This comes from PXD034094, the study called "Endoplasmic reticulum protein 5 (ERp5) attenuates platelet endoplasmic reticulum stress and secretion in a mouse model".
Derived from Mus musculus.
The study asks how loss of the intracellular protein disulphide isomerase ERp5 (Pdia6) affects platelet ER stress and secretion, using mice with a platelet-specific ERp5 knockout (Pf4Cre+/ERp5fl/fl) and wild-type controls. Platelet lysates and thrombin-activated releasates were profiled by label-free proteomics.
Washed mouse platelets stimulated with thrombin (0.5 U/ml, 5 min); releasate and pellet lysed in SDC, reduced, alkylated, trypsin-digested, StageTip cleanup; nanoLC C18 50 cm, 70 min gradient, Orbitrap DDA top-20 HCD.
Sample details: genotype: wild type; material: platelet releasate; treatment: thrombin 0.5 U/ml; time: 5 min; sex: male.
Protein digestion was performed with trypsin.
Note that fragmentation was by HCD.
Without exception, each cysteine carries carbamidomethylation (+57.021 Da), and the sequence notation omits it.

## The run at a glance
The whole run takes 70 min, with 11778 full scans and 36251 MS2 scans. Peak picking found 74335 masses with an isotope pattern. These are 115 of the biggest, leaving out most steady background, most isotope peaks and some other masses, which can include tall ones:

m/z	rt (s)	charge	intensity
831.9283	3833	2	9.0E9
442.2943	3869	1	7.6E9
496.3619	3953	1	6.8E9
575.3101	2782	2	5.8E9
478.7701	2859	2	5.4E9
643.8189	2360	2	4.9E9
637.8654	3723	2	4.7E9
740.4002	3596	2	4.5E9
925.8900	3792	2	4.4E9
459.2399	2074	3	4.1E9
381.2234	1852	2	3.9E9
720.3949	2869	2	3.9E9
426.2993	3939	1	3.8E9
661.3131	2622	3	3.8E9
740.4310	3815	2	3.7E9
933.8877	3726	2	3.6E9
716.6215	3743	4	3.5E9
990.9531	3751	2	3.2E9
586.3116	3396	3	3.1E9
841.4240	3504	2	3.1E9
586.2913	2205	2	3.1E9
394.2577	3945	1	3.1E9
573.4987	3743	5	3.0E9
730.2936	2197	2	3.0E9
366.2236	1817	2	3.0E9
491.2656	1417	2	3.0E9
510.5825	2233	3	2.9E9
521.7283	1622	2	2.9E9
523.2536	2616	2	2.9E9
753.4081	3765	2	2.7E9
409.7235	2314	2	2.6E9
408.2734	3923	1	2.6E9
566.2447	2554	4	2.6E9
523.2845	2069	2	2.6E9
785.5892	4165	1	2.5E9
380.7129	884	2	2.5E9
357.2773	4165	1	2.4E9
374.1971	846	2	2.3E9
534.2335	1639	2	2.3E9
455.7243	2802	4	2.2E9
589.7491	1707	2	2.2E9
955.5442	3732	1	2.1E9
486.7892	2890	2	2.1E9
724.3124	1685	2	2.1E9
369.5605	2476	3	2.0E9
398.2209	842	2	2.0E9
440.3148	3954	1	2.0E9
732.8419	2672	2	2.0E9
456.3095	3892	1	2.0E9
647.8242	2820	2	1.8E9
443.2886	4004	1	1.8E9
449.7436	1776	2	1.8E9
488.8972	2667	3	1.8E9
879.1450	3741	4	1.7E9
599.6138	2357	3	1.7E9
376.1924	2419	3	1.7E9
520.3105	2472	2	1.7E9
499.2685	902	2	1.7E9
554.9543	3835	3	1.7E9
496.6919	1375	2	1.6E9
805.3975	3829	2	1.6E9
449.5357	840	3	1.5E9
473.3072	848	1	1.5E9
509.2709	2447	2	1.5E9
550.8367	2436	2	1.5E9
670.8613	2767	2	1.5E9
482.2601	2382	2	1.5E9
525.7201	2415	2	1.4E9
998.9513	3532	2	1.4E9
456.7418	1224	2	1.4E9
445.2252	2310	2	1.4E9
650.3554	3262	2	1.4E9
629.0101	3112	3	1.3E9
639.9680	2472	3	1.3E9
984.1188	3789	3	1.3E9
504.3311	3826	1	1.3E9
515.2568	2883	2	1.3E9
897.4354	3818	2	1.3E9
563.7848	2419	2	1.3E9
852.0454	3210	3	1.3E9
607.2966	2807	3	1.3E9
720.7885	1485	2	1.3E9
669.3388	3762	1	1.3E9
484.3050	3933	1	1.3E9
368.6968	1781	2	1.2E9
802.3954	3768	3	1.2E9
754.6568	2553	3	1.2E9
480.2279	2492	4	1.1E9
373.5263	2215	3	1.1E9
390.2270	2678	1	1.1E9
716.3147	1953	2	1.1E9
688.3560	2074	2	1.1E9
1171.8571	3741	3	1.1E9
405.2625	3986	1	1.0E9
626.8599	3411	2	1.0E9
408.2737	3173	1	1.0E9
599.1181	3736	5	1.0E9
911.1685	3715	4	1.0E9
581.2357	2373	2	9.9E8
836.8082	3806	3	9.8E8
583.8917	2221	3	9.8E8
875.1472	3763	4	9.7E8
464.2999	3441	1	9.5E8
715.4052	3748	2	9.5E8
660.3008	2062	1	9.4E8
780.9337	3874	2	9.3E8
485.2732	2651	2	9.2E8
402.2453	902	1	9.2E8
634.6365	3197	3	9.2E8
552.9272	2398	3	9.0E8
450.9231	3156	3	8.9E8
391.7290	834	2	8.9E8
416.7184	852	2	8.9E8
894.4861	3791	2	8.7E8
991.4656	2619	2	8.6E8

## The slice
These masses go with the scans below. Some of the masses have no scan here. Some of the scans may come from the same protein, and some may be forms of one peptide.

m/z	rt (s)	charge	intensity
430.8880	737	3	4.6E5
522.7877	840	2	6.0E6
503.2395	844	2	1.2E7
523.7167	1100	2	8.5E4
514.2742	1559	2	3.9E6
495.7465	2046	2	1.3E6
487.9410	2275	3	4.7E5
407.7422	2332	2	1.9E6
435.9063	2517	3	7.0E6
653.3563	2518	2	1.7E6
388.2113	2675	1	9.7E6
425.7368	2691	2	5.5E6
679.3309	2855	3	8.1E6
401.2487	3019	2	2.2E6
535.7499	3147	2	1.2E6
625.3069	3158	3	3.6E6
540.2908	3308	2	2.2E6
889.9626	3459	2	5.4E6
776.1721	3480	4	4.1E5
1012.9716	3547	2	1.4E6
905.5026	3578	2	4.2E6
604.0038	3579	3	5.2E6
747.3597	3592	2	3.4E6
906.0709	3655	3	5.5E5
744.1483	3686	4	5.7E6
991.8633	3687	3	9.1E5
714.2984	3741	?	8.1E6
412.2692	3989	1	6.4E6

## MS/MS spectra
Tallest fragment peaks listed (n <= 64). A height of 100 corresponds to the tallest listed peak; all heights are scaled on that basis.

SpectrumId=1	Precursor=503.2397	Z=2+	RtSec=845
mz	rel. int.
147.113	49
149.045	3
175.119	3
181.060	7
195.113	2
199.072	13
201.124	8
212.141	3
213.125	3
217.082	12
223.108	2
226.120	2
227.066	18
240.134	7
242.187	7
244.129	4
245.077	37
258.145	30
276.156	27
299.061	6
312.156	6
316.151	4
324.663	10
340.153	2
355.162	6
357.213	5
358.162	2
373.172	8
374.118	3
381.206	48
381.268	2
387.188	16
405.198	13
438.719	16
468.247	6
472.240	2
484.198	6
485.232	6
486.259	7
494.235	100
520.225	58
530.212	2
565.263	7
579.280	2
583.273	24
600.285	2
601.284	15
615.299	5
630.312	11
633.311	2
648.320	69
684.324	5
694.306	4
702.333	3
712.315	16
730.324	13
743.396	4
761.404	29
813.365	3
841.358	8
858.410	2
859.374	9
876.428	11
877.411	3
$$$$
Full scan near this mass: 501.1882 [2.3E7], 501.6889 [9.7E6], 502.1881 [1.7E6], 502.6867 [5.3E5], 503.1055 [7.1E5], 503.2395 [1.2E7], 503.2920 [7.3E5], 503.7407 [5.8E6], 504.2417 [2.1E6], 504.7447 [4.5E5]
Candidate peptides:
1) EDIKDEEK [0.99]
Source protein: Complement C5 (C5, P06684)
Peak identities: 147.113 is y1; 276.156 is y2; 405.198 is y3; 520.225 is y4; 648.320 is y5; 324.663 is y5 2+; 761.404 is y6; 381.206 is y6 2+; 876.428 is y7; 438.719 is y7 2+; 245.077 is b2; 358.162 is b3; 486.259 is b4; 601.284 is b5; 730.324 is b6; 859.374 is b7; 258.145 is y2-H2O; 387.188 is y3-H2O; 630.312 is y5-H2O; 316.151 is y5-NH3 2+; 743.396 is y6-H2O; 227.066 is b2-H2O; 340.153 is b3-H2O; 468.247 is b4-H2O; 583.273 is b5-H2O; 712.315 is b6-H2O; 841.358 is b7-H2O; 217.082 is a2; 702.333 is a6; 494.235 is precursor-H2O 2+; 242.187 is internal-IK; 244.129 is internal-KD; 355.162 is internal-KDE-H2O; 357.213 is internal-DIK; 373.172 is internal-KDE; 374.118 is internal-DEE; 472.240 is internal-DIKD

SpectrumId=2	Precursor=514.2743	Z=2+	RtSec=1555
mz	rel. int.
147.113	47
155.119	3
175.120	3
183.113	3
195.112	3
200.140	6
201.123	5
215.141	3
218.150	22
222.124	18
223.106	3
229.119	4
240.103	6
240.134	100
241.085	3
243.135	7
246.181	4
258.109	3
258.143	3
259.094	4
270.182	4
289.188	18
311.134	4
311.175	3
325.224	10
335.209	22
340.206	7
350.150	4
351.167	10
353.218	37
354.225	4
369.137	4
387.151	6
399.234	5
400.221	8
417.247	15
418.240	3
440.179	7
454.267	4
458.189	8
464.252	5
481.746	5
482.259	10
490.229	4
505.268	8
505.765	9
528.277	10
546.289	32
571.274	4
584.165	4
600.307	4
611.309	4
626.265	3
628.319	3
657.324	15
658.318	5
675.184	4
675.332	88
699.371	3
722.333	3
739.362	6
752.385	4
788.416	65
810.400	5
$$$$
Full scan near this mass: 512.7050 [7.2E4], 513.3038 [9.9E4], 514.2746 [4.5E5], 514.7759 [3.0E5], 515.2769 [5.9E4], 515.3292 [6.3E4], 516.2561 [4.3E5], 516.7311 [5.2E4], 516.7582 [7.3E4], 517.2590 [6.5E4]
Candidate peptides:
1) [-17.0265]-QKIEEQAAK [0.99]
Source protein: Complement C5 (C5, P06684)
Peak identities: 147.113 is y1; 218.150 is y2; 289.188 is y3; 417.247 is y4; 546.289 is y5; 675.332 is y6; 788.416 is y7; 240.134 is b2; 353.218 is b3; 482.259 is b4; 611.309 is b5; 739.362 is b6; 810.400 is b7; 200.140 is y2-H2O; 201.123 is y2-NH3; 399.234 is y4-H2O; 400.221 is y4-NH3; 528.277 is y5-H2O; 657.324 is y6-H2O; 222.124 is b2-H2O; 223.106 is b2-NH3; 335.209 is b3-H2O; 464.252 is b4-H2O; 722.333 is b6-NH3; 325.224 is a3; 454.267 is a4; 505.268 is precursor-H2O 2+; 505.765 is precursor-NH3 2+; 215.141 is internal-IE-CO; 243.135 is internal-IE; 258.109 is internal-EQ; 259.094 is internal-EE; 387.151 is internal-EEQ; 458.189 is internal-EEQA

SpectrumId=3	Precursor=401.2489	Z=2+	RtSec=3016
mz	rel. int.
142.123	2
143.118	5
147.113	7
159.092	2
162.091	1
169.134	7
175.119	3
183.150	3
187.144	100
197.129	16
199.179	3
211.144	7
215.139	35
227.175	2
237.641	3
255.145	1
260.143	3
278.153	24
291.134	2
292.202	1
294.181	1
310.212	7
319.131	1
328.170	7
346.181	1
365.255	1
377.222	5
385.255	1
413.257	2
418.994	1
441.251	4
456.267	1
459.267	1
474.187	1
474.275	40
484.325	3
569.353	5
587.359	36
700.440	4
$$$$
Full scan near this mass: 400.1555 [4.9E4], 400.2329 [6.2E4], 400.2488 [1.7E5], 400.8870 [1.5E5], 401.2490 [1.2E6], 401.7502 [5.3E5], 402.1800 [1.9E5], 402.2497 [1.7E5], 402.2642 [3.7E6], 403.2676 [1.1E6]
Candidate peptides:
1) TLLPVMK [0.99]
Source protein: Complement C5 (C5, P06684)
Peak identities: 147.113 is y1; 278.153 is y2; 377.222 is y3; 474.275 is y4; 237.641 is y4 2+; 587.359 is y5; 294.181 is y5 2+; 700.440 is y6; 215.139 is b2; 260.143 is y2-H2O; 456.267 is y4-H2O; 197.129 is b2-H2O; 310.212 is b3-H2O; 187.144 is a2; 183.150 is internal-LP-CO; 199.179 is internal-LL-CO; 211.144 is internal-LP; 227.175 is internal-LL; 328.170 is internal-PVM; 441.251 is internal-LPVM

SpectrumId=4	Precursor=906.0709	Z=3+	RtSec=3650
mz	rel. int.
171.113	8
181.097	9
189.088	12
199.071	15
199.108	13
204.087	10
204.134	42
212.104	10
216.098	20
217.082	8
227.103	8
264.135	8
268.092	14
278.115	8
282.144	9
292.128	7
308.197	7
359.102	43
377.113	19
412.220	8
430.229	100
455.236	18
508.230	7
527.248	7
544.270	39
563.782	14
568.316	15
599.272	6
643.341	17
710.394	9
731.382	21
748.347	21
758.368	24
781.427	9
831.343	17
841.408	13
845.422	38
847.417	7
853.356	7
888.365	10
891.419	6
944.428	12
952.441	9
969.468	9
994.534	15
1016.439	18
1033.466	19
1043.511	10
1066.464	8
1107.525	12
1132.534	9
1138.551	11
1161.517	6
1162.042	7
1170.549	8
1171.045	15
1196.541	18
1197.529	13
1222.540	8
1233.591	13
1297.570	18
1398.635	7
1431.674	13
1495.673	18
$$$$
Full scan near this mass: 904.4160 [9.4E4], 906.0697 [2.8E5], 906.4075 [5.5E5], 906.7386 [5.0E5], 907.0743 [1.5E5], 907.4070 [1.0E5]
Candidate peptides:
1) DTCPPLM[+15.9949]LYNPTTYQM[+15.9949]DVNPEGK [0.99]
Source protein: Epidermal growth factor receptor (Egfr, Q01279)
Peak identities: 204.134 is y2; 430.229 is y4; 544.270 is y5; 643.341 is y6; 758.368 is y7; 1033.466 is y9; 1297.570 is y11; 1398.635 is y12; 1495.673 is y13; 748.347 is y13 2+; 1170.549 is y20 2+; 217.082 is b2; 377.113 is b3; 831.343 is b7; 944.428 is b8; 412.220 is y4-H2O; 527.248 is y5-NH3; 841.408 is y8-CH4SO; 969.468 is y9-CH4SO; 1016.439 is y9-NH3; 508.230 is y9-H2O 2+; 1132.534 is y10-CH4SO; 1431.674 is y13-CH4SO; 1138.551 is y20-CH4SO 2+; 1162.042 is y20-NH3 2+; 199.071 is b2-H2O; 359.102 is b3-H2O; 189.088 is a2; 171.113 is internal-PT-CO; 181.097 is internal-PT-H2O; 199.108 is internal-PT; 212.104 is internal-NP; 227.103 is internal-PE; 264.135 is internal-YQ-CO; 278.115 is internal-YN; 292.128 is internal-YQ; 308.197 is internal-PPL; 455.236 is internal-PPLM[+15.9949]; 568.316 is internal-PPLM[+15.9949]L; 731.382 is internal-PPLM[+15.9949]LY; 1171.045 is y20 2+ isotope

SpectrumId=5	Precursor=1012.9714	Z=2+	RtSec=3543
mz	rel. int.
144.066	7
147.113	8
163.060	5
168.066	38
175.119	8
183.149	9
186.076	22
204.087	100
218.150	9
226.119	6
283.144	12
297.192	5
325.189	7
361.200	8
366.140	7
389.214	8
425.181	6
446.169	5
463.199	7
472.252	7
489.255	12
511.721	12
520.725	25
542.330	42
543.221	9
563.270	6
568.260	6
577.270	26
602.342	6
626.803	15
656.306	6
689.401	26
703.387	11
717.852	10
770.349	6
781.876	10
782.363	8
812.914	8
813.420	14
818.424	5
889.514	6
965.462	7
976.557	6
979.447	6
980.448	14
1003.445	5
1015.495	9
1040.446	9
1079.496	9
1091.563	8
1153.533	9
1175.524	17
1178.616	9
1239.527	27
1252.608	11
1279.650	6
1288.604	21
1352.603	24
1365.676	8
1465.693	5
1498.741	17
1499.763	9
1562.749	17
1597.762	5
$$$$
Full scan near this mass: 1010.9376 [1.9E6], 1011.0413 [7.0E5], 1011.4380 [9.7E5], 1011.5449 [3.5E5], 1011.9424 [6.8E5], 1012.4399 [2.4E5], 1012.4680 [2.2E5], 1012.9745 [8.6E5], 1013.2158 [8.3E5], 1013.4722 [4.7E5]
Candidate peptides:
1) FSNNPILCNM[+15.9949]DTIQWR [0.99]
Source protein: Epidermal growth factor receptor (Egfr, Q01279)
Peak identities: 175.119 is y1; 361.200 is y2; 489.255 is y3; 602.342 is y4; 703.387 is y5; 818.424 is y6; 965.462 is y7; 1079.496 is y8; 1239.527 is y9; 1352.603 is y10; 1465.693 is y11; 1562.749 is y12; 781.876 is y12 2+; 463.199 is b4; 1015.495 is y8-CH4SO; 1175.524 is y9-CH4SO; 1288.604 is y10-CH4SO; 1498.741 is y12-CH4SO; 446.169 is b4-NH3; 543.221 is b5-NH3; 656.306 is b6-NH3; 325.189 is internal-NPI

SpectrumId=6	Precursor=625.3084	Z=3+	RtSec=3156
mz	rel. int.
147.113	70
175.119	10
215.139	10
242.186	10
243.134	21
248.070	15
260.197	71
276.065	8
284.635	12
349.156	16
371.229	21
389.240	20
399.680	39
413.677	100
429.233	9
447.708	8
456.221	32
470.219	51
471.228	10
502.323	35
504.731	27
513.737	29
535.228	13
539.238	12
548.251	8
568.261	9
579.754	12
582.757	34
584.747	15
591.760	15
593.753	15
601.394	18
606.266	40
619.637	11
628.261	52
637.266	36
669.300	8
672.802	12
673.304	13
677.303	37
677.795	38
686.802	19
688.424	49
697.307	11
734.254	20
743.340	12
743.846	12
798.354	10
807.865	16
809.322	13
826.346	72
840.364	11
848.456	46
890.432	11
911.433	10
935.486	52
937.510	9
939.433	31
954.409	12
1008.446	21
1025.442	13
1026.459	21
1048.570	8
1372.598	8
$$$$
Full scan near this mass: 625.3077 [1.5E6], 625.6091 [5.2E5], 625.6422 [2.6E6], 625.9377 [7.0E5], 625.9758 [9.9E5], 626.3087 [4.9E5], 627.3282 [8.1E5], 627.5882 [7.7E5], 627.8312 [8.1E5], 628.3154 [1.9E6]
Candidate peptides: unidentified

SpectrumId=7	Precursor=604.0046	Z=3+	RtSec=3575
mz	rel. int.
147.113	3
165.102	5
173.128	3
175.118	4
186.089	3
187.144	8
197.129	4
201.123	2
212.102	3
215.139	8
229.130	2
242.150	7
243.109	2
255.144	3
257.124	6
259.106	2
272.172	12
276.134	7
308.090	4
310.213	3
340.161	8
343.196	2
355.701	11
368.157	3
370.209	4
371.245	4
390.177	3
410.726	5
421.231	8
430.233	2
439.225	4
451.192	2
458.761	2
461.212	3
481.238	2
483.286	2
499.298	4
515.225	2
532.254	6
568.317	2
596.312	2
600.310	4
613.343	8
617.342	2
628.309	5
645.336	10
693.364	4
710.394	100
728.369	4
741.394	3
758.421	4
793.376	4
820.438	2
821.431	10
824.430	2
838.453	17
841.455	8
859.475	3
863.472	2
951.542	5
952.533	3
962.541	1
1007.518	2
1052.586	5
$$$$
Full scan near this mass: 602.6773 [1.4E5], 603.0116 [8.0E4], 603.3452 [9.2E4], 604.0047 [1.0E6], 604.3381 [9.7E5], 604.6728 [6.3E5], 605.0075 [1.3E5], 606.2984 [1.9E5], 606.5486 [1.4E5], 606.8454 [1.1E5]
Candidate peptides:
1) FQNAALLTLQPNQVPR [0.99]
Source protein: Complement C5 (C5, P06684)
Peak identities: 175.118 is y1; 272.172 is y2; 499.298 is y4; 613.343 is y5; 710.394 is y6; 355.701 is y6 2+; 838.453 is y7; 951.542 is y8; 1052.586 is y9; 276.134 is b2; 390.177 is b3; 461.212 is b4; 532.254 is b5; 645.336 is b6; 758.421 is b7; 859.475 is b8; 255.144 is y2-NH3; 596.312 is y5-NH3; 693.364 is y6-NH3; 821.431 is y7-NH3; 259.106 is b2-NH3; 515.225 is b5-NH3; 628.309 is b6-NH3; 741.394 is b7-NH3; 841.455 is b8-H2O; 617.342 is a6; 186.089 is internal-NA; 187.144 is internal-LT-CO; 197.129 is internal-VP; 212.102 is internal-PN; 215.139 is internal-LT; 242.150 is internal-LQ; 243.109 is internal-QN; 257.124 is internal-NAA; 340.161 is internal-QPN; 343.196 is internal-TLQ; 370.209 is internal-NAAL

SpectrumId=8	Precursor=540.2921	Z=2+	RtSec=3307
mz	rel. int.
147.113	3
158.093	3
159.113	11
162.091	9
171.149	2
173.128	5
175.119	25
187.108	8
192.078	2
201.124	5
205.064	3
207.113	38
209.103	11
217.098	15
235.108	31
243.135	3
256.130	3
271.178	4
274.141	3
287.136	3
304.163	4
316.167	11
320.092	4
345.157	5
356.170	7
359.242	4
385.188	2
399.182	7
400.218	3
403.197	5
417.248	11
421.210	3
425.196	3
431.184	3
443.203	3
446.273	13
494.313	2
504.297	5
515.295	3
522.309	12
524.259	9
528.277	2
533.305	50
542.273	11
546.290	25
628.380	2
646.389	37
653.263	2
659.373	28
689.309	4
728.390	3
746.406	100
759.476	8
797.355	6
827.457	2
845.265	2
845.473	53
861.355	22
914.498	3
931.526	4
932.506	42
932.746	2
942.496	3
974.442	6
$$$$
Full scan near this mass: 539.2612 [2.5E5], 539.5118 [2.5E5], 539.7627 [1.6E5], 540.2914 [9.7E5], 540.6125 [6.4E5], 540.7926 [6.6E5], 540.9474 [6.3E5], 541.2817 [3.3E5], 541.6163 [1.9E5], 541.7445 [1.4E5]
Candidate peptides:
1) FSVSIELER [0.99]
Source protein: Complement C5 (C5, P06684)
Peak identities: 175.119 is y1; 304.163 is y2; 417.248 is y3; 546.290 is y4; 659.373 is y5; 746.406 is y6; 845.473 is y7; 932.506 is y8; 235.108 is b2; 421.210 is b4; 158.093 is y1-NH3; 287.136 is y2-NH3; 400.218 is y3-NH3; 528.277 is y4-H2O; 728.390 is y6-H2O; 827.457 is y7-H2O; 914.498 is y8-H2O; 217.098 is b2-H2O; 316.167 is b3-H2O; 403.197 is b4-H2O; 207.113 is a2; 159.113 is internal-SV-CO; 173.128 is internal-SI-CO; 187.108 is internal-SV; 201.124 is internal-SI; 243.135 is internal-IE; 256.130 is internal-SVS-H2O; 274.141 is internal-SVS

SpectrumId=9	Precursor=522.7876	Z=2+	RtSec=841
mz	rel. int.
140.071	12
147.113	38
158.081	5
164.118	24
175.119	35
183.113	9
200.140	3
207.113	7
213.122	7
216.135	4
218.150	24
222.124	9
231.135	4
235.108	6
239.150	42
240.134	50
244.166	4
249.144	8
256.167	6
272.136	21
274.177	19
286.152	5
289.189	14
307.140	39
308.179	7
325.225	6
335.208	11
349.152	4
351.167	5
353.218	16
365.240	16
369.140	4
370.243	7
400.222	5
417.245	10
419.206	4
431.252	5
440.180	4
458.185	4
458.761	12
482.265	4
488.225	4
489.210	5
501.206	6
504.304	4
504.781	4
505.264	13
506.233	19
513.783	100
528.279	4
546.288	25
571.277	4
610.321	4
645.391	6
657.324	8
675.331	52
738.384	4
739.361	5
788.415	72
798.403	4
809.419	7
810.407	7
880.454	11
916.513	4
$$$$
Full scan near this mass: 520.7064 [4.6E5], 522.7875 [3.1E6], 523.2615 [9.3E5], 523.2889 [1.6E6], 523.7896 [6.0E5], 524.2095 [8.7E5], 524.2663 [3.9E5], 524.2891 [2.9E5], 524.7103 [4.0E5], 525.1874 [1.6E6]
Against scan 2, this peptide measures about 17.03 Da heavier. The peaks in common include that scan's y1, y2, y3, y4, y5, y6 and y7. Moved by the same mass: that scan's b3 to 370.243.
Candidate peptides:
1) QKIEEQAAK [0.99]
Source protein: Complement C5 (C5, P06684)
Peak identities: 147.113 is y1; 218.150 is y2; 289.189 is y3; 417.245 is y4; 546.288 is y5; 675.331 is y6; 788.415 is y7; 916.513 is y8; 458.761 is y8 2+; 370.243 is b3; 200.140 is y2-H2O; 400.222 is y4-NH3; 528.279 is y5-H2O; 657.324 is y6-H2O; 239.150 is b2-H2O; 240.134 is b2-NH3; 353.218 is b3-NH3; 482.265 is b4-NH3; 610.321 is b5-H2O; 738.384 is b6-H2O; 739.361 is b6-NH3; 809.419 is b7-H2O; 810.407 is b7-NH3; 880.454 is b8-H2O; 513.783 is precursor-H2O 2+; 458.185 is internal-EEQA

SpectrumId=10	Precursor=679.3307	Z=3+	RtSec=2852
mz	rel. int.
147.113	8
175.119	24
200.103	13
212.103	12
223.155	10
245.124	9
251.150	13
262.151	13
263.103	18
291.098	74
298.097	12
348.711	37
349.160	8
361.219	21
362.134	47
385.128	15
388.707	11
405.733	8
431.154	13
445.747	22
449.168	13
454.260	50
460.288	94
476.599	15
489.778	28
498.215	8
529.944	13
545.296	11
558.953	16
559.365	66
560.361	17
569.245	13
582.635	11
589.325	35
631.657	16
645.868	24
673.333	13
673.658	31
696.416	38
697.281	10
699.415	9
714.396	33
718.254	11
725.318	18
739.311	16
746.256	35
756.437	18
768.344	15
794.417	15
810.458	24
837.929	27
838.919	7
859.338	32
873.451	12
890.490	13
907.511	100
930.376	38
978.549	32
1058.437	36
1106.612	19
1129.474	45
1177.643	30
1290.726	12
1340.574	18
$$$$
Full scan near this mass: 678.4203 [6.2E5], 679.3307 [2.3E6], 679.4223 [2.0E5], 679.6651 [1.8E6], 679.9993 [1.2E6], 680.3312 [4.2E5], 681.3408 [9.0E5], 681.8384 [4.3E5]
Candidate peptides: no confident match

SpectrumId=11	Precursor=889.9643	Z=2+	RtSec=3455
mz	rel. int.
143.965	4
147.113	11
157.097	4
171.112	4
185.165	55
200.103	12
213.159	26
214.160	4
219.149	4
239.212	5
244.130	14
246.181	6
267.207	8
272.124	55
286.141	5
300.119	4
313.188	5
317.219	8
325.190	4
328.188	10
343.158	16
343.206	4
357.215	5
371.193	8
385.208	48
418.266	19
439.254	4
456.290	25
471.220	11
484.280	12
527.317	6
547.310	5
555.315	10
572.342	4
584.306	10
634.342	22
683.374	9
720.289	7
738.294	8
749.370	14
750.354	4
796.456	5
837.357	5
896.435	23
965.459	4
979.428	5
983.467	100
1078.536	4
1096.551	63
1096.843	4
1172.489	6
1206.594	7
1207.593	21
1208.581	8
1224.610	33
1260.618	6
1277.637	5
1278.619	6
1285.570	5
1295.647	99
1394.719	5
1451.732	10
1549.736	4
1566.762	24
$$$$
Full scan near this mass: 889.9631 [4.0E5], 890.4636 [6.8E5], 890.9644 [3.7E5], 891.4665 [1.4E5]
Candidate peptides:
1) LVDGVAQISFDSETAVK [0.99]
Source protein: Complement C5 (C5, P06684)
Peak identities: 147.113 is y1; 246.181 is y2; 317.219 is y3; 418.266 is y4; 547.310 is y5; 634.342 is y6; 749.370 is y7; 896.435 is y8; 983.467 is y9; 1096.551 is y10; 1224.610 is y11; 1295.647 is y12; 1394.719 is y13; 1451.732 is y14; 1566.762 is y15; 213.159 is b2; 328.188 is b3; 385.208 is b4; 484.280 is b5; 555.315 is b6; 683.374 is b7; 796.456 is b8; 965.459 is y9-H2O; 1078.536 is y10-H2O; 1206.594 is y11-H2O; 1207.593 is y11-NH3; 1277.637 is y12-H2O; 1278.619 is y12-NH3; 1549.736 is y15-NH3; 185.165 is a2; 357.215 is a4; 527.317 is a6; 157.097 is internal-GV; 171.112 is internal-VA; 200.103 is internal-AQ; 272.124 is internal-VDG; 313.188 is internal-AQI; 371.193 is internal-VDGV

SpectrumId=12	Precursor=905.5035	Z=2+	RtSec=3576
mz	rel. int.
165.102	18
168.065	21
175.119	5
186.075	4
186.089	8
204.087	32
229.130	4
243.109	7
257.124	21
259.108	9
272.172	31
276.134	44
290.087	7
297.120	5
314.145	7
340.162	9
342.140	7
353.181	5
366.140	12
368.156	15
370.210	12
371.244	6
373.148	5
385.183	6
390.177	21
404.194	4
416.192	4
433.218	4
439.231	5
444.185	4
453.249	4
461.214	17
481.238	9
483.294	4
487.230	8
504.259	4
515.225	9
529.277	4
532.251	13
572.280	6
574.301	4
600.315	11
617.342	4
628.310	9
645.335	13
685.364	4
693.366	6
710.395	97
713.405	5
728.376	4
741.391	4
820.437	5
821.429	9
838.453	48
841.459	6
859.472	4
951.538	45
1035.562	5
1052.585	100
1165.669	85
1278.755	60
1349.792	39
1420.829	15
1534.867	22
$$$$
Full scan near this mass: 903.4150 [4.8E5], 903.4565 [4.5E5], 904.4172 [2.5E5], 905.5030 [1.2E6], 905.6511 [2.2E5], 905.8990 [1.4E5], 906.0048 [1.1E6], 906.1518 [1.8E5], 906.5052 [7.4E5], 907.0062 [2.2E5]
Same neutral mass as scan 7, in a different charge state and at about the same time. The peaks in common include that scan's b6, b8, y1, y2, y6, y7, y8 and y9.
Candidate peptides:
1) FQNAALLTLQPNQVPR [0.99]
Source protein: Complement C5 (C5, P06684)
Peak identities: 175.119 is y1; 272.172 is y2; 371.244 is y3; 710.395 is y6; 838.453 is y7; 951.538 is y8; 1052.585 is y9; 1165.669 is y10; 1278.755 is y11; 1349.792 is y12; 1420.829 is y13; 1534.867 is y14; 276.134 is b2; 390.177 is b3; 461.214 is b4; 532.251 is b5; 645.335 is b6; 859.472 is b8; 693.366 is y6-NH3; 821.429 is y7-NH3; 1035.562 is y9-NH3; 259.108 is b2-NH3; 373.148 is b3-NH3; 444.185 is b4-NH3; 515.225 is b5-NH3; 628.310 is b6-NH3; 741.391 is b7-NH3; 841.459 is b8-H2O; 433.218 is a4; 504.259 is a5; 617.342 is a6; 186.089 is internal-NA; 243.109 is internal-QN; 257.124 is internal-NAA; 314.145 is internal-QNA; 340.162 is internal-QPN; 370.210 is internal-NAAL; 385.183 is internal-QNAA; 439.231 is internal-PNQV; 453.249 is internal-LQPN

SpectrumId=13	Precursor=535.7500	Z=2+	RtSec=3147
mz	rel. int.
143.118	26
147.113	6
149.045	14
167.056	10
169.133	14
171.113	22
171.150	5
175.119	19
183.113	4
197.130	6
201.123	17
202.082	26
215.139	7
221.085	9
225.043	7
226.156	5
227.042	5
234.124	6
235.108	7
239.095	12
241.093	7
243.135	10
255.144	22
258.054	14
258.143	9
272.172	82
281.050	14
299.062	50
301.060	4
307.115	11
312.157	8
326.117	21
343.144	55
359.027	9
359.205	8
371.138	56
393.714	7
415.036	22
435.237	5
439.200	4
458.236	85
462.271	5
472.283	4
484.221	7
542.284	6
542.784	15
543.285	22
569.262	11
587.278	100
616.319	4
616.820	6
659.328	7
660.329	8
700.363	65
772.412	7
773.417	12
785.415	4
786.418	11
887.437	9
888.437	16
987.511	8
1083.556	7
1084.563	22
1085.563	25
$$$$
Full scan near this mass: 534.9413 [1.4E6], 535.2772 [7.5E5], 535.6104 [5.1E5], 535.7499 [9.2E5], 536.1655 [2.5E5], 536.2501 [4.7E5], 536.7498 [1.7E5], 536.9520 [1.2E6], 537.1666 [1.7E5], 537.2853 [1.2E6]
Candidate peptides:
1) CN[-17.0265]ILEGEPR [0.75]
2) something else [0.25]
Source protein: Epidermal growth factor receptor (Egfr, Q01279), if the peptide is right
Peak identities: 175.119 is y1; 272.172 is y2; 458.236 is y4; 587.278 is y5; 700.363 is y6; 258.054 is b2; 371.138 is b3; 484.221 is b4; 255.144 is y2-NH3; 569.262 is y5-H2O; 343.144 is a3; 215.139 is internal-LE-CO; 243.135 is internal-LE

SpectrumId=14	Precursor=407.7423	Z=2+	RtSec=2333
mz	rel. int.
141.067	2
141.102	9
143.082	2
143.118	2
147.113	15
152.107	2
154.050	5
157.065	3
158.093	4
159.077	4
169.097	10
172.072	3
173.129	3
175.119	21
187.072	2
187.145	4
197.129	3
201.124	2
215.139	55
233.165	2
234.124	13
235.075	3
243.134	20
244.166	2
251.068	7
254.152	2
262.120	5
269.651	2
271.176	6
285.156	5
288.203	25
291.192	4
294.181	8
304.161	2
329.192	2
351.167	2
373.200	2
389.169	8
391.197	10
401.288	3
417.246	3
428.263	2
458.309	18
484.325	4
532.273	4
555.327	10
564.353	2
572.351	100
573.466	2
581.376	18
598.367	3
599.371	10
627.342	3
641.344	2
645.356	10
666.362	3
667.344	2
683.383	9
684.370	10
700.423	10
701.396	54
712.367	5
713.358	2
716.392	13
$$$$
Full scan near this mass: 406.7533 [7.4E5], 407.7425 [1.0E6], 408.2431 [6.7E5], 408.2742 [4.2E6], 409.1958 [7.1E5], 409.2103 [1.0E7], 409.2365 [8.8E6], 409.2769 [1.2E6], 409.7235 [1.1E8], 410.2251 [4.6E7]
Candidate peptides:
1) LENGLLR [0.50]
2) IENGLIR [0.50]
Source protein: Alpha-N-acetylgalactosaminidase (Naga, Q9QWR8) (or a close relative)
Peak identities for the first candidate: 175.119 is y1; 288.203 is y2; 401.288 is y3; 458.309 is y4; 572.351 is y5; 701.396 is y6; 243.134 is b2; 158.093 is y1-NH3; 271.176 is y2-NH3; 555.327 is y5-NH3; 683.383 is y6-H2O; 684.370 is y6-NH3; 215.139 is a2; 172.072 is internal-NG; 285.156 is internal-NGL

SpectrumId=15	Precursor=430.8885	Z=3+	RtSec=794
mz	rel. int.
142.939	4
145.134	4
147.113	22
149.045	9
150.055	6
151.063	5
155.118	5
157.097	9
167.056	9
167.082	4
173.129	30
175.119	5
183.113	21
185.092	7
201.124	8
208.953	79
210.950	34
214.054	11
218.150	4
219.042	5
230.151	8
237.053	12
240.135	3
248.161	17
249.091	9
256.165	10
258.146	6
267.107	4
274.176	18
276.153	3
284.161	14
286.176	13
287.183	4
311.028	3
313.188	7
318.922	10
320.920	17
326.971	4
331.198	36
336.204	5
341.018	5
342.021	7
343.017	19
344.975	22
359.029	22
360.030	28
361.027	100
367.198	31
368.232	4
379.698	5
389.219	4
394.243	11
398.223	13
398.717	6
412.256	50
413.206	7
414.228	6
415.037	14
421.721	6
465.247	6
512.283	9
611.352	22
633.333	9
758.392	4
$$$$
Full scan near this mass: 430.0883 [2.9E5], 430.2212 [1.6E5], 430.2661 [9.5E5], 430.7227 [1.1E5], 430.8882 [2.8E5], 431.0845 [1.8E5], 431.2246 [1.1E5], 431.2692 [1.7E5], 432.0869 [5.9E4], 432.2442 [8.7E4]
Candidate peptides: unassigned

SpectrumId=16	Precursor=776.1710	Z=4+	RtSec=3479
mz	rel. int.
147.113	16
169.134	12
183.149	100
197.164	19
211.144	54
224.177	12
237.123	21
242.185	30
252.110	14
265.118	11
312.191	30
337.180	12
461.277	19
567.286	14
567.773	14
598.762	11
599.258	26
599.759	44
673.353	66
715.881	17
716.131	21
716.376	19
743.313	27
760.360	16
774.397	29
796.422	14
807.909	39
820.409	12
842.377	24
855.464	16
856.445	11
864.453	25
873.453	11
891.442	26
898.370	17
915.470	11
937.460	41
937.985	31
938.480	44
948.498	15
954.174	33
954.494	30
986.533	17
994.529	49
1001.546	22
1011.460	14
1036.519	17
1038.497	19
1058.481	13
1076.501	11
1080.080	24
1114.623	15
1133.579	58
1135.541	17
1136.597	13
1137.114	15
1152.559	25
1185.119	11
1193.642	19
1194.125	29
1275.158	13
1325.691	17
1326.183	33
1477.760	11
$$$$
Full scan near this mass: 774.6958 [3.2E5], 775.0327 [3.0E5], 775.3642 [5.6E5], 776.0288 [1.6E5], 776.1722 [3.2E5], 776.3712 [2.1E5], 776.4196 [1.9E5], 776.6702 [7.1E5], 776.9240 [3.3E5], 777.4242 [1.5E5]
Candidate peptides:
1) KIPITYNNGILFIHTDKPVYTPDQSVK [0.99]
Source protein: Complement C5 (C5, P06684)
Peak identities: 147.113 is y1; 461.277 is y4; 673.353 is y6; 337.180 is y6 2+; 774.397 is y7; 937.460 is y8; 1036.519 is y9; 1133.579 is y10; 567.286 is y10 2+; 1477.760 is y13; 807.909 is y14 2+; 864.453 is y15 2+; 937.985 is y16 2+; 994.529 is y17 2+; 1136.597 is y20 2+; 1193.642 is y21 2+; 1275.158 is y22 2+; 1325.691 is y23 2+; 954.174 is y25 3+; 715.881 is y25 4+; 242.185 is b2; 1001.546 is b9; 1114.623 is b10; 855.464 is y15-H2O 2+; 1185.119 is y21-NH3 2+; 224.177 is b2-H2O; 183.149 is internal-IP-CO; 211.144 is internal-IP; 237.123 is internal-TY-CO; 265.118 is internal-TY; 312.191 is internal-PIT; 716.131 is y25 4+ isotope; 716.376 is y25 4+ 2nd isotope; 938.480 is y16 2+ isotope; 1326.183 is y23 2+ isotope

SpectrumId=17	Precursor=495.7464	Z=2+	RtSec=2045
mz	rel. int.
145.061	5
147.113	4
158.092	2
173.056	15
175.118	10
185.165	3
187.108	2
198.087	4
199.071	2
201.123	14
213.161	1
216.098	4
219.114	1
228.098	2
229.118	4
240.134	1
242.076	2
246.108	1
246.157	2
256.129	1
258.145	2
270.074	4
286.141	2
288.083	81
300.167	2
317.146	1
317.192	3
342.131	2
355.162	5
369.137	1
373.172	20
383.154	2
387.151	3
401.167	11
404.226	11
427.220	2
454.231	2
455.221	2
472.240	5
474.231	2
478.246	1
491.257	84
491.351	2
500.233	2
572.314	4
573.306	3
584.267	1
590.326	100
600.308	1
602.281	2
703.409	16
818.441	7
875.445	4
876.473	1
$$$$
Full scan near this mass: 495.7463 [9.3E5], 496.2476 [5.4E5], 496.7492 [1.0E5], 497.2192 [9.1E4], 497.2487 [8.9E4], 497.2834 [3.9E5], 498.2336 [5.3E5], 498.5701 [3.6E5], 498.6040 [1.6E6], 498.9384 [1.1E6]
Candidate peptides:
1) DGDLEKWK [0.98]
Source protein: Protein FAM161A (Fam161a, Q8QZV6)
Peak identities: 147.113 is y1; 590.326 is y4; 703.409 is y5; 818.441 is y6; 173.056 is b2; 288.083 is b3; 401.167 is b4; 572.314 is y4-H2O; 573.306 is y4-NH3; 270.074 is b3-H2O; 383.154 is b4-H2O; 145.061 is a2; 373.172 is a4; 201.123 is internal-DL-CO; 229.118 is internal-DL; 240.134 is internal-EK-H2O; 258.145 is internal-EK; 286.141 is internal-GDL

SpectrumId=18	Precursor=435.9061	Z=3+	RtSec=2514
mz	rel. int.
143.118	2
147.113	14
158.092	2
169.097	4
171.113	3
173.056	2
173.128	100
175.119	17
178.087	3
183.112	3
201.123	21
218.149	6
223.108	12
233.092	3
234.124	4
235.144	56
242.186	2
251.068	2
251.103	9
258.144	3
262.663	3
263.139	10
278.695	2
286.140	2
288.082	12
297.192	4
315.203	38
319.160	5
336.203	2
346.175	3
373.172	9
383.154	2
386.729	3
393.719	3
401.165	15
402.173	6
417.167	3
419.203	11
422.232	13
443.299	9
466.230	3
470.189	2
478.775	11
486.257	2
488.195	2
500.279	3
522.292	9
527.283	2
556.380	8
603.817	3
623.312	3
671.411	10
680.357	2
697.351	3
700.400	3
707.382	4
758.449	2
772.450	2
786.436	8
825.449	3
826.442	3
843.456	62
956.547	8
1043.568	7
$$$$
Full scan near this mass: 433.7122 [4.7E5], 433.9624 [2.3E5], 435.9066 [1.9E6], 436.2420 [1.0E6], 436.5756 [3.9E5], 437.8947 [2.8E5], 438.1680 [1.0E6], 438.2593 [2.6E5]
Candidate peptides:
1) VYSLGDDLKPAK [0.99]
Source protein: Complement C5 (C5, P06684)
Peak identities: 147.113 is y1; 218.149 is y2; 315.203 is y3; 443.299 is y4; 556.380 is y5; 278.695 is y5 2+; 671.411 is y6; 336.203 is y6 2+; 786.436 is y7; 393.719 is y7 2+; 843.456 is y8; 422.232 is y8 2+; 956.547 is y9; 478.775 is y9 2+; 1043.568 is y10; 522.292 is y10 2+; 603.817 is y11 2+; 263.139 is b2; 201.123 is y2-NH3; 297.192 is y3-H2O; 825.449 is y8-H2O; 235.144 is a2; 143.118 is internal-LG-CO; 169.097 is internal-PA; 171.113 is internal-LG; 173.056 is internal-GD; 223.108 is internal-YS-CO; 233.092 is internal-YS-H2O; 242.186 is internal-LK; 251.103 is internal-YS; 258.144 is internal-SLG; 286.140 is internal-LGD; 288.082 is internal-GDD; 373.172 is internal-SLGD; 401.165 is internal-LGDD

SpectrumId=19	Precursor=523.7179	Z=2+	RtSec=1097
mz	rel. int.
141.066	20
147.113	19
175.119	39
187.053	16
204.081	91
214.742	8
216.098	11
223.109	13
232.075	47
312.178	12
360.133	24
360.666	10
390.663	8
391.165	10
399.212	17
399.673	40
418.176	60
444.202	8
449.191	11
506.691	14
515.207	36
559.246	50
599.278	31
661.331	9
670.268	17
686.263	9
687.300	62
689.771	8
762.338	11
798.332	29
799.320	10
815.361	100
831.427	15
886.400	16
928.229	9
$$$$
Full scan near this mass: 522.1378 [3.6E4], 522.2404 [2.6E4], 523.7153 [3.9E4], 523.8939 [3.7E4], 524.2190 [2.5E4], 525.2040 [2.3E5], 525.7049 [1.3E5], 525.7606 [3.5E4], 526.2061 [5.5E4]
Candidate peptides:
1) CAQQCSHR [0.99]
Source protein: Epidermal growth factor receptor (Egfr, Q01279)
Peak identities: 175.119 is y1; 312.178 is y2; 399.212 is y3; 559.246 is y4; 687.300 is y5; 815.361 is y6; 886.400 is y7; 232.075 is b2; 360.133 is b3; 670.268 is y5-NH3; 798.332 is y6-NH3; 399.673 is y6-NH3 2+; 204.081 is a2; 515.207 is precursor-NH3 2+

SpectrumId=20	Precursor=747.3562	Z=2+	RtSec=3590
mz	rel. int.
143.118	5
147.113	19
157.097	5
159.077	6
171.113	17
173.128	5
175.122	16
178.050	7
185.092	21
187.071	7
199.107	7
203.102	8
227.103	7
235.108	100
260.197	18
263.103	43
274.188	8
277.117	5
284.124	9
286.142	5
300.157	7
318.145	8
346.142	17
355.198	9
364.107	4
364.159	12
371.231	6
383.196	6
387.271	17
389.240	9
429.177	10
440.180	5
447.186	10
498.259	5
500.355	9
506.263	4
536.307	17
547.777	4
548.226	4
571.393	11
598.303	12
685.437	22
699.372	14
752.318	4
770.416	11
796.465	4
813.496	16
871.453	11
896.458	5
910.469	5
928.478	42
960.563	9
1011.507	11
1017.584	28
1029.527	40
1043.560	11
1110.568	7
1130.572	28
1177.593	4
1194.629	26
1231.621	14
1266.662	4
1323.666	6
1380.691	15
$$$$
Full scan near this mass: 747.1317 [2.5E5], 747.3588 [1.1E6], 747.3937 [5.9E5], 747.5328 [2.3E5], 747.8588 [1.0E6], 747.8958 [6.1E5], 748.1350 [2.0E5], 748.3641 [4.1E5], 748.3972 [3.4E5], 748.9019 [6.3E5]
Candidate peptides:
1) DFTTTGTAYFEIK [0.90]
Source protein: Complement C5 (C5, P06684)
Peak identities: 147.113 is y1; 260.197 is y2; 389.240 is y3; 536.307 is y4; 699.372 is y5; 770.416 is y6; 871.453 is y7; 928.478 is y8; 1029.527 is y9; 1130.572 is y10; 1231.621 is y11; 263.103 is b2; 371.231 is y3-H2O; 910.469 is y8-H2O; 1011.507 is y9-H2O; 506.263 is y9-H2O 2+; 346.142 is b3-H2O; 447.186 is b4-H2O; 235.108 is a2; 159.077 is internal-TG; 185.092 is internal-TT-H2O; 203.102 is internal-TT; 277.117 is internal-FE; 440.180 is internal-YFE

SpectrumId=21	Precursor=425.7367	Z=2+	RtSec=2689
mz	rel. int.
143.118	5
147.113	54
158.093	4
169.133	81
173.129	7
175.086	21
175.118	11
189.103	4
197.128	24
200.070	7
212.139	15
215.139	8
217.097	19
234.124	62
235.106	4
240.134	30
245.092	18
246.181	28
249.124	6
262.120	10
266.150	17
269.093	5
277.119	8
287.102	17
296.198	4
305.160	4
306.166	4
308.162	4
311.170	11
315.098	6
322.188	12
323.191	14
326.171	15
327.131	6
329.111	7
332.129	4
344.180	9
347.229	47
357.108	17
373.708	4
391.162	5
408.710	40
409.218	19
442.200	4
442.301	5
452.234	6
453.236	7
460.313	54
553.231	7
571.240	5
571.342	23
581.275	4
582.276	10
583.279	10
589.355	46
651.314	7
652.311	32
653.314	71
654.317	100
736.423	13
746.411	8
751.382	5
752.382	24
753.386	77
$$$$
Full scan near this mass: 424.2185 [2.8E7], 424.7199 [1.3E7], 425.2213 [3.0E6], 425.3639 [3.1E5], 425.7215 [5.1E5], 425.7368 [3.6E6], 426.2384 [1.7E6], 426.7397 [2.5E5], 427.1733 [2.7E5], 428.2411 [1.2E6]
Candidate peptides:
1) NFEITVK [0.95]
Source protein: Complement C5 (C5, P06684)
Peak identities: 147.113 is y1; 246.181 is y2; 347.229 is y3; 460.313 is y4; 589.355 is y5; 736.423 is y6; 262.120 is b2; 391.162 is b3; 442.301 is y4-H2O; 571.342 is y5-H2O; 245.092 is b2-NH3; 234.124 is a2; 326.171 is internal-EIT-H2O; 344.180 is internal-EIT

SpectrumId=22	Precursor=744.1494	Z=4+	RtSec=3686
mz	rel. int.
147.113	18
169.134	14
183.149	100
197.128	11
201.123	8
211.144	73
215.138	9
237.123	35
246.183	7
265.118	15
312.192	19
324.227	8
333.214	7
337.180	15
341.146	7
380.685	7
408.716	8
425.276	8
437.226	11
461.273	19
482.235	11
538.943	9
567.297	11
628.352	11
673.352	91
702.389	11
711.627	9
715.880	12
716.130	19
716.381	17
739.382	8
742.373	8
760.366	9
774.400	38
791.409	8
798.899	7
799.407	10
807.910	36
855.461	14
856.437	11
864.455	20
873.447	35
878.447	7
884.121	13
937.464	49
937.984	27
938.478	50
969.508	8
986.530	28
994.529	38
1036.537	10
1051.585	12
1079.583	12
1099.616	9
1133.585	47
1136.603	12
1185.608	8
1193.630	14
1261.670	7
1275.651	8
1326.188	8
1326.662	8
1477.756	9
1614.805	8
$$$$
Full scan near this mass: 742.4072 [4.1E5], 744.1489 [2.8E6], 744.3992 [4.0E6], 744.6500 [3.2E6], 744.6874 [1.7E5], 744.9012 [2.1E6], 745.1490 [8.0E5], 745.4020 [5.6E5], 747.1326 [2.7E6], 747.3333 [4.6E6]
Compared with scan 16, this peptide measures about 128.09 Da lighter. Shared peaks include scan 16's y13, y14 2+, y15 2+, y16 2+, y17 2+, y20 2+, y21 2+ and y25 4+. Moved by the same mass: that scan's b9 to 873.447 (b8 here), b10 to 986.530 (b9 here).
Candidate peptides:
1) IPITYNNGILFIHTDKPVYTPDQSVK [0.99]
Source protein: Complement C5 (C5, P06684)
Peak identities: 147.113 is y1; 246.183 is y2; 333.214 is y3; 461.273 is y4; 673.352 is y6; 337.180 is y6 2+; 774.400 is y7; 937.464 is y8; 1036.537 is y9; 1133.585 is y10; 567.297 is y10 2+; 1261.670 is y11; 1477.756 is y13; 739.382 is y13 2+; 1614.805 is y14; 807.910 is y14 2+; 538.943 is y14 3+; 864.455 is y15 2+; 937.984 is y16 2+; 994.529 is y17 2+; 1079.583 is y19 2+; 1136.603 is y20 2+; 1193.630 is y21 2+; 884.121 is y23 3+; 715.880 is y25 4+; 211.144 is b2; 324.227 is b3; 425.276 is b4; 702.389 is b6; 873.447 is b8; 986.530 is b9; 1099.616 is b10; 798.899 is y14-H2O 2+; 799.407 is b7-NH3; 969.508 is b9-NH3; 183.149 is a2; 169.134 is internal-PV-CO; 197.128 is internal-PV; 215.138 is internal-IT; 237.123 is internal-TY-CO; 265.118 is internal-TY; 312.192 is internal-PIT; 341.146 is internal-PDQ; 482.235 is internal-HTDK; 716.130 is y25 4+ isotope; 716.381 is y25 4+ 2nd isotope; 938.478 is y16 2+ isotope

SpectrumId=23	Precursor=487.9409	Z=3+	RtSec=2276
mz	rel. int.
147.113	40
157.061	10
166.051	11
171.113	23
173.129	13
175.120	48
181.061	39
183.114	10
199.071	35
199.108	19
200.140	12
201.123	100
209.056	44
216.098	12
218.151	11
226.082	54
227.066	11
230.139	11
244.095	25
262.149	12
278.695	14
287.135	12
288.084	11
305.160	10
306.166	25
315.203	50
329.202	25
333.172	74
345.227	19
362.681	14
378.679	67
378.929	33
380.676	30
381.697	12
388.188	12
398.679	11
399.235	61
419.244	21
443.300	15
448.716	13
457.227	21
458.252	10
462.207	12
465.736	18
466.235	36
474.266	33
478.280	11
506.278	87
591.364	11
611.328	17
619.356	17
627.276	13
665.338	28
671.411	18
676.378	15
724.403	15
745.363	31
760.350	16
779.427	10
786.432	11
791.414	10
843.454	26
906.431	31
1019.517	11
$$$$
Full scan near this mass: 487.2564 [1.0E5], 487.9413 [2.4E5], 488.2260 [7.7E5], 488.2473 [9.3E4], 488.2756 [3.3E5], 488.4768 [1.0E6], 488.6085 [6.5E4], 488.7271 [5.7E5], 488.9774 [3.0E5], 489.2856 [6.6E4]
Compared with scan 18, this peptide measures about 156.10 Da heavier. Recurring here: that scan's y1, y2, y3, y4, y5 2+, y6, y7 and y8. Shifted by that mass: that scan's b2 to 419.244 (b3 here).
Candidate peptides:
1) RVYSLGDDLKPAK [0.99]
Source protein: Complement C5 (C5, P06684)
Peak identities: 147.113 is y1; 218.151 is y2; 315.203 is y3; 443.300 is y4; 278.695 is y5 2+; 671.411 is y6; 786.432 is y7; 843.454 is y8; 419.244 is b3; 506.278 is b4; 619.356 is b5; 676.378 is b6; 791.414 is b7; 906.431 is b8; 1019.517 is b9; 200.140 is y2-H2O; 201.123 is y2-NH3; 478.280 is a4; 591.364 is a5; 288.084 is internal-GDD

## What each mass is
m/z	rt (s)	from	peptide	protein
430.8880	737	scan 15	unknown	-
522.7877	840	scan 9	QKIEEQAAK	C5
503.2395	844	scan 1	EDIKDEEK	C5
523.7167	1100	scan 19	CAQQCSHR	Egfr
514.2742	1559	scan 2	[-17.0265]-QKIEEQAAK	C5
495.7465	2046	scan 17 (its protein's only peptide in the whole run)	DGDLEKWK	Fam161a (rests on one peptide)
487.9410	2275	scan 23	RVYSLGDDLKPAK	C5
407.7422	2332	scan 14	LENGLLR (I or L uncertain)	Naga (or a close relative)
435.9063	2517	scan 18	VYSLGDDLKPAK	C5
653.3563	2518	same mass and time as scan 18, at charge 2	VYSLGDDLKPAK	C5
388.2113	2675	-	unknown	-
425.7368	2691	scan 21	NFEITVK	C5
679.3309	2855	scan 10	unknown	-
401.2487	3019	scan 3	TLLPVMK	C5
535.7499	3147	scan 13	CN[-17.0265]ILEGEPR (uncertain)	Egfr, if the peptide is right
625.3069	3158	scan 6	unknown	-
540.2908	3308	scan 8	FSVSIELER	C5
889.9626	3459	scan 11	LVDGVAQISFDSETAVK	C5
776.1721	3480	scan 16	KIPITYNNGILFIHTDKPVYTPDQSVK	C5
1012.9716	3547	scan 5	FSNNPILCNM[+15.9949]DTIQWR	Egfr
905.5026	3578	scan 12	FQNAALLTLQPNQVPR	C5
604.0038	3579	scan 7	FQNAALLTLQPNQVPR	C5
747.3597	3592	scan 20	DFTTTGTAYFEIK	C5
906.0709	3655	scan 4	DTCPPLM[+15.9949]LYNPTTYQM[+15.9949]DVNPEGK	Egfr
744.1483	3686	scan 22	IPITYNNGILFIHTDKPVYTPDQSVK	C5
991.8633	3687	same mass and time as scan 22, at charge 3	IPITYNNGILFIHTDKPVYTPDQSVK	C5
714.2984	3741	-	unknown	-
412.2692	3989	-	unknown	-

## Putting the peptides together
- Scans 1, 2, 3, 7, 8, 9, 11, 12, 16, 18, 20, 21, 22 and 23: 12 peptides of Complement C5 (C5, P06684). These scans cover residues 79-94, 116-142, 144-156, 208-220, 227-235, 245-251, 273-280, 292-308, 685-693 and 760-766 of its 1680 residues.
- Scans 4, 5 and 19: 3 peptides of Epidermal growth factor receptor (Egfr, Q01279). These scans cover residues 150-165, 215-222 and 262-284 of its 1210 residues. Scan 13 may belong here too.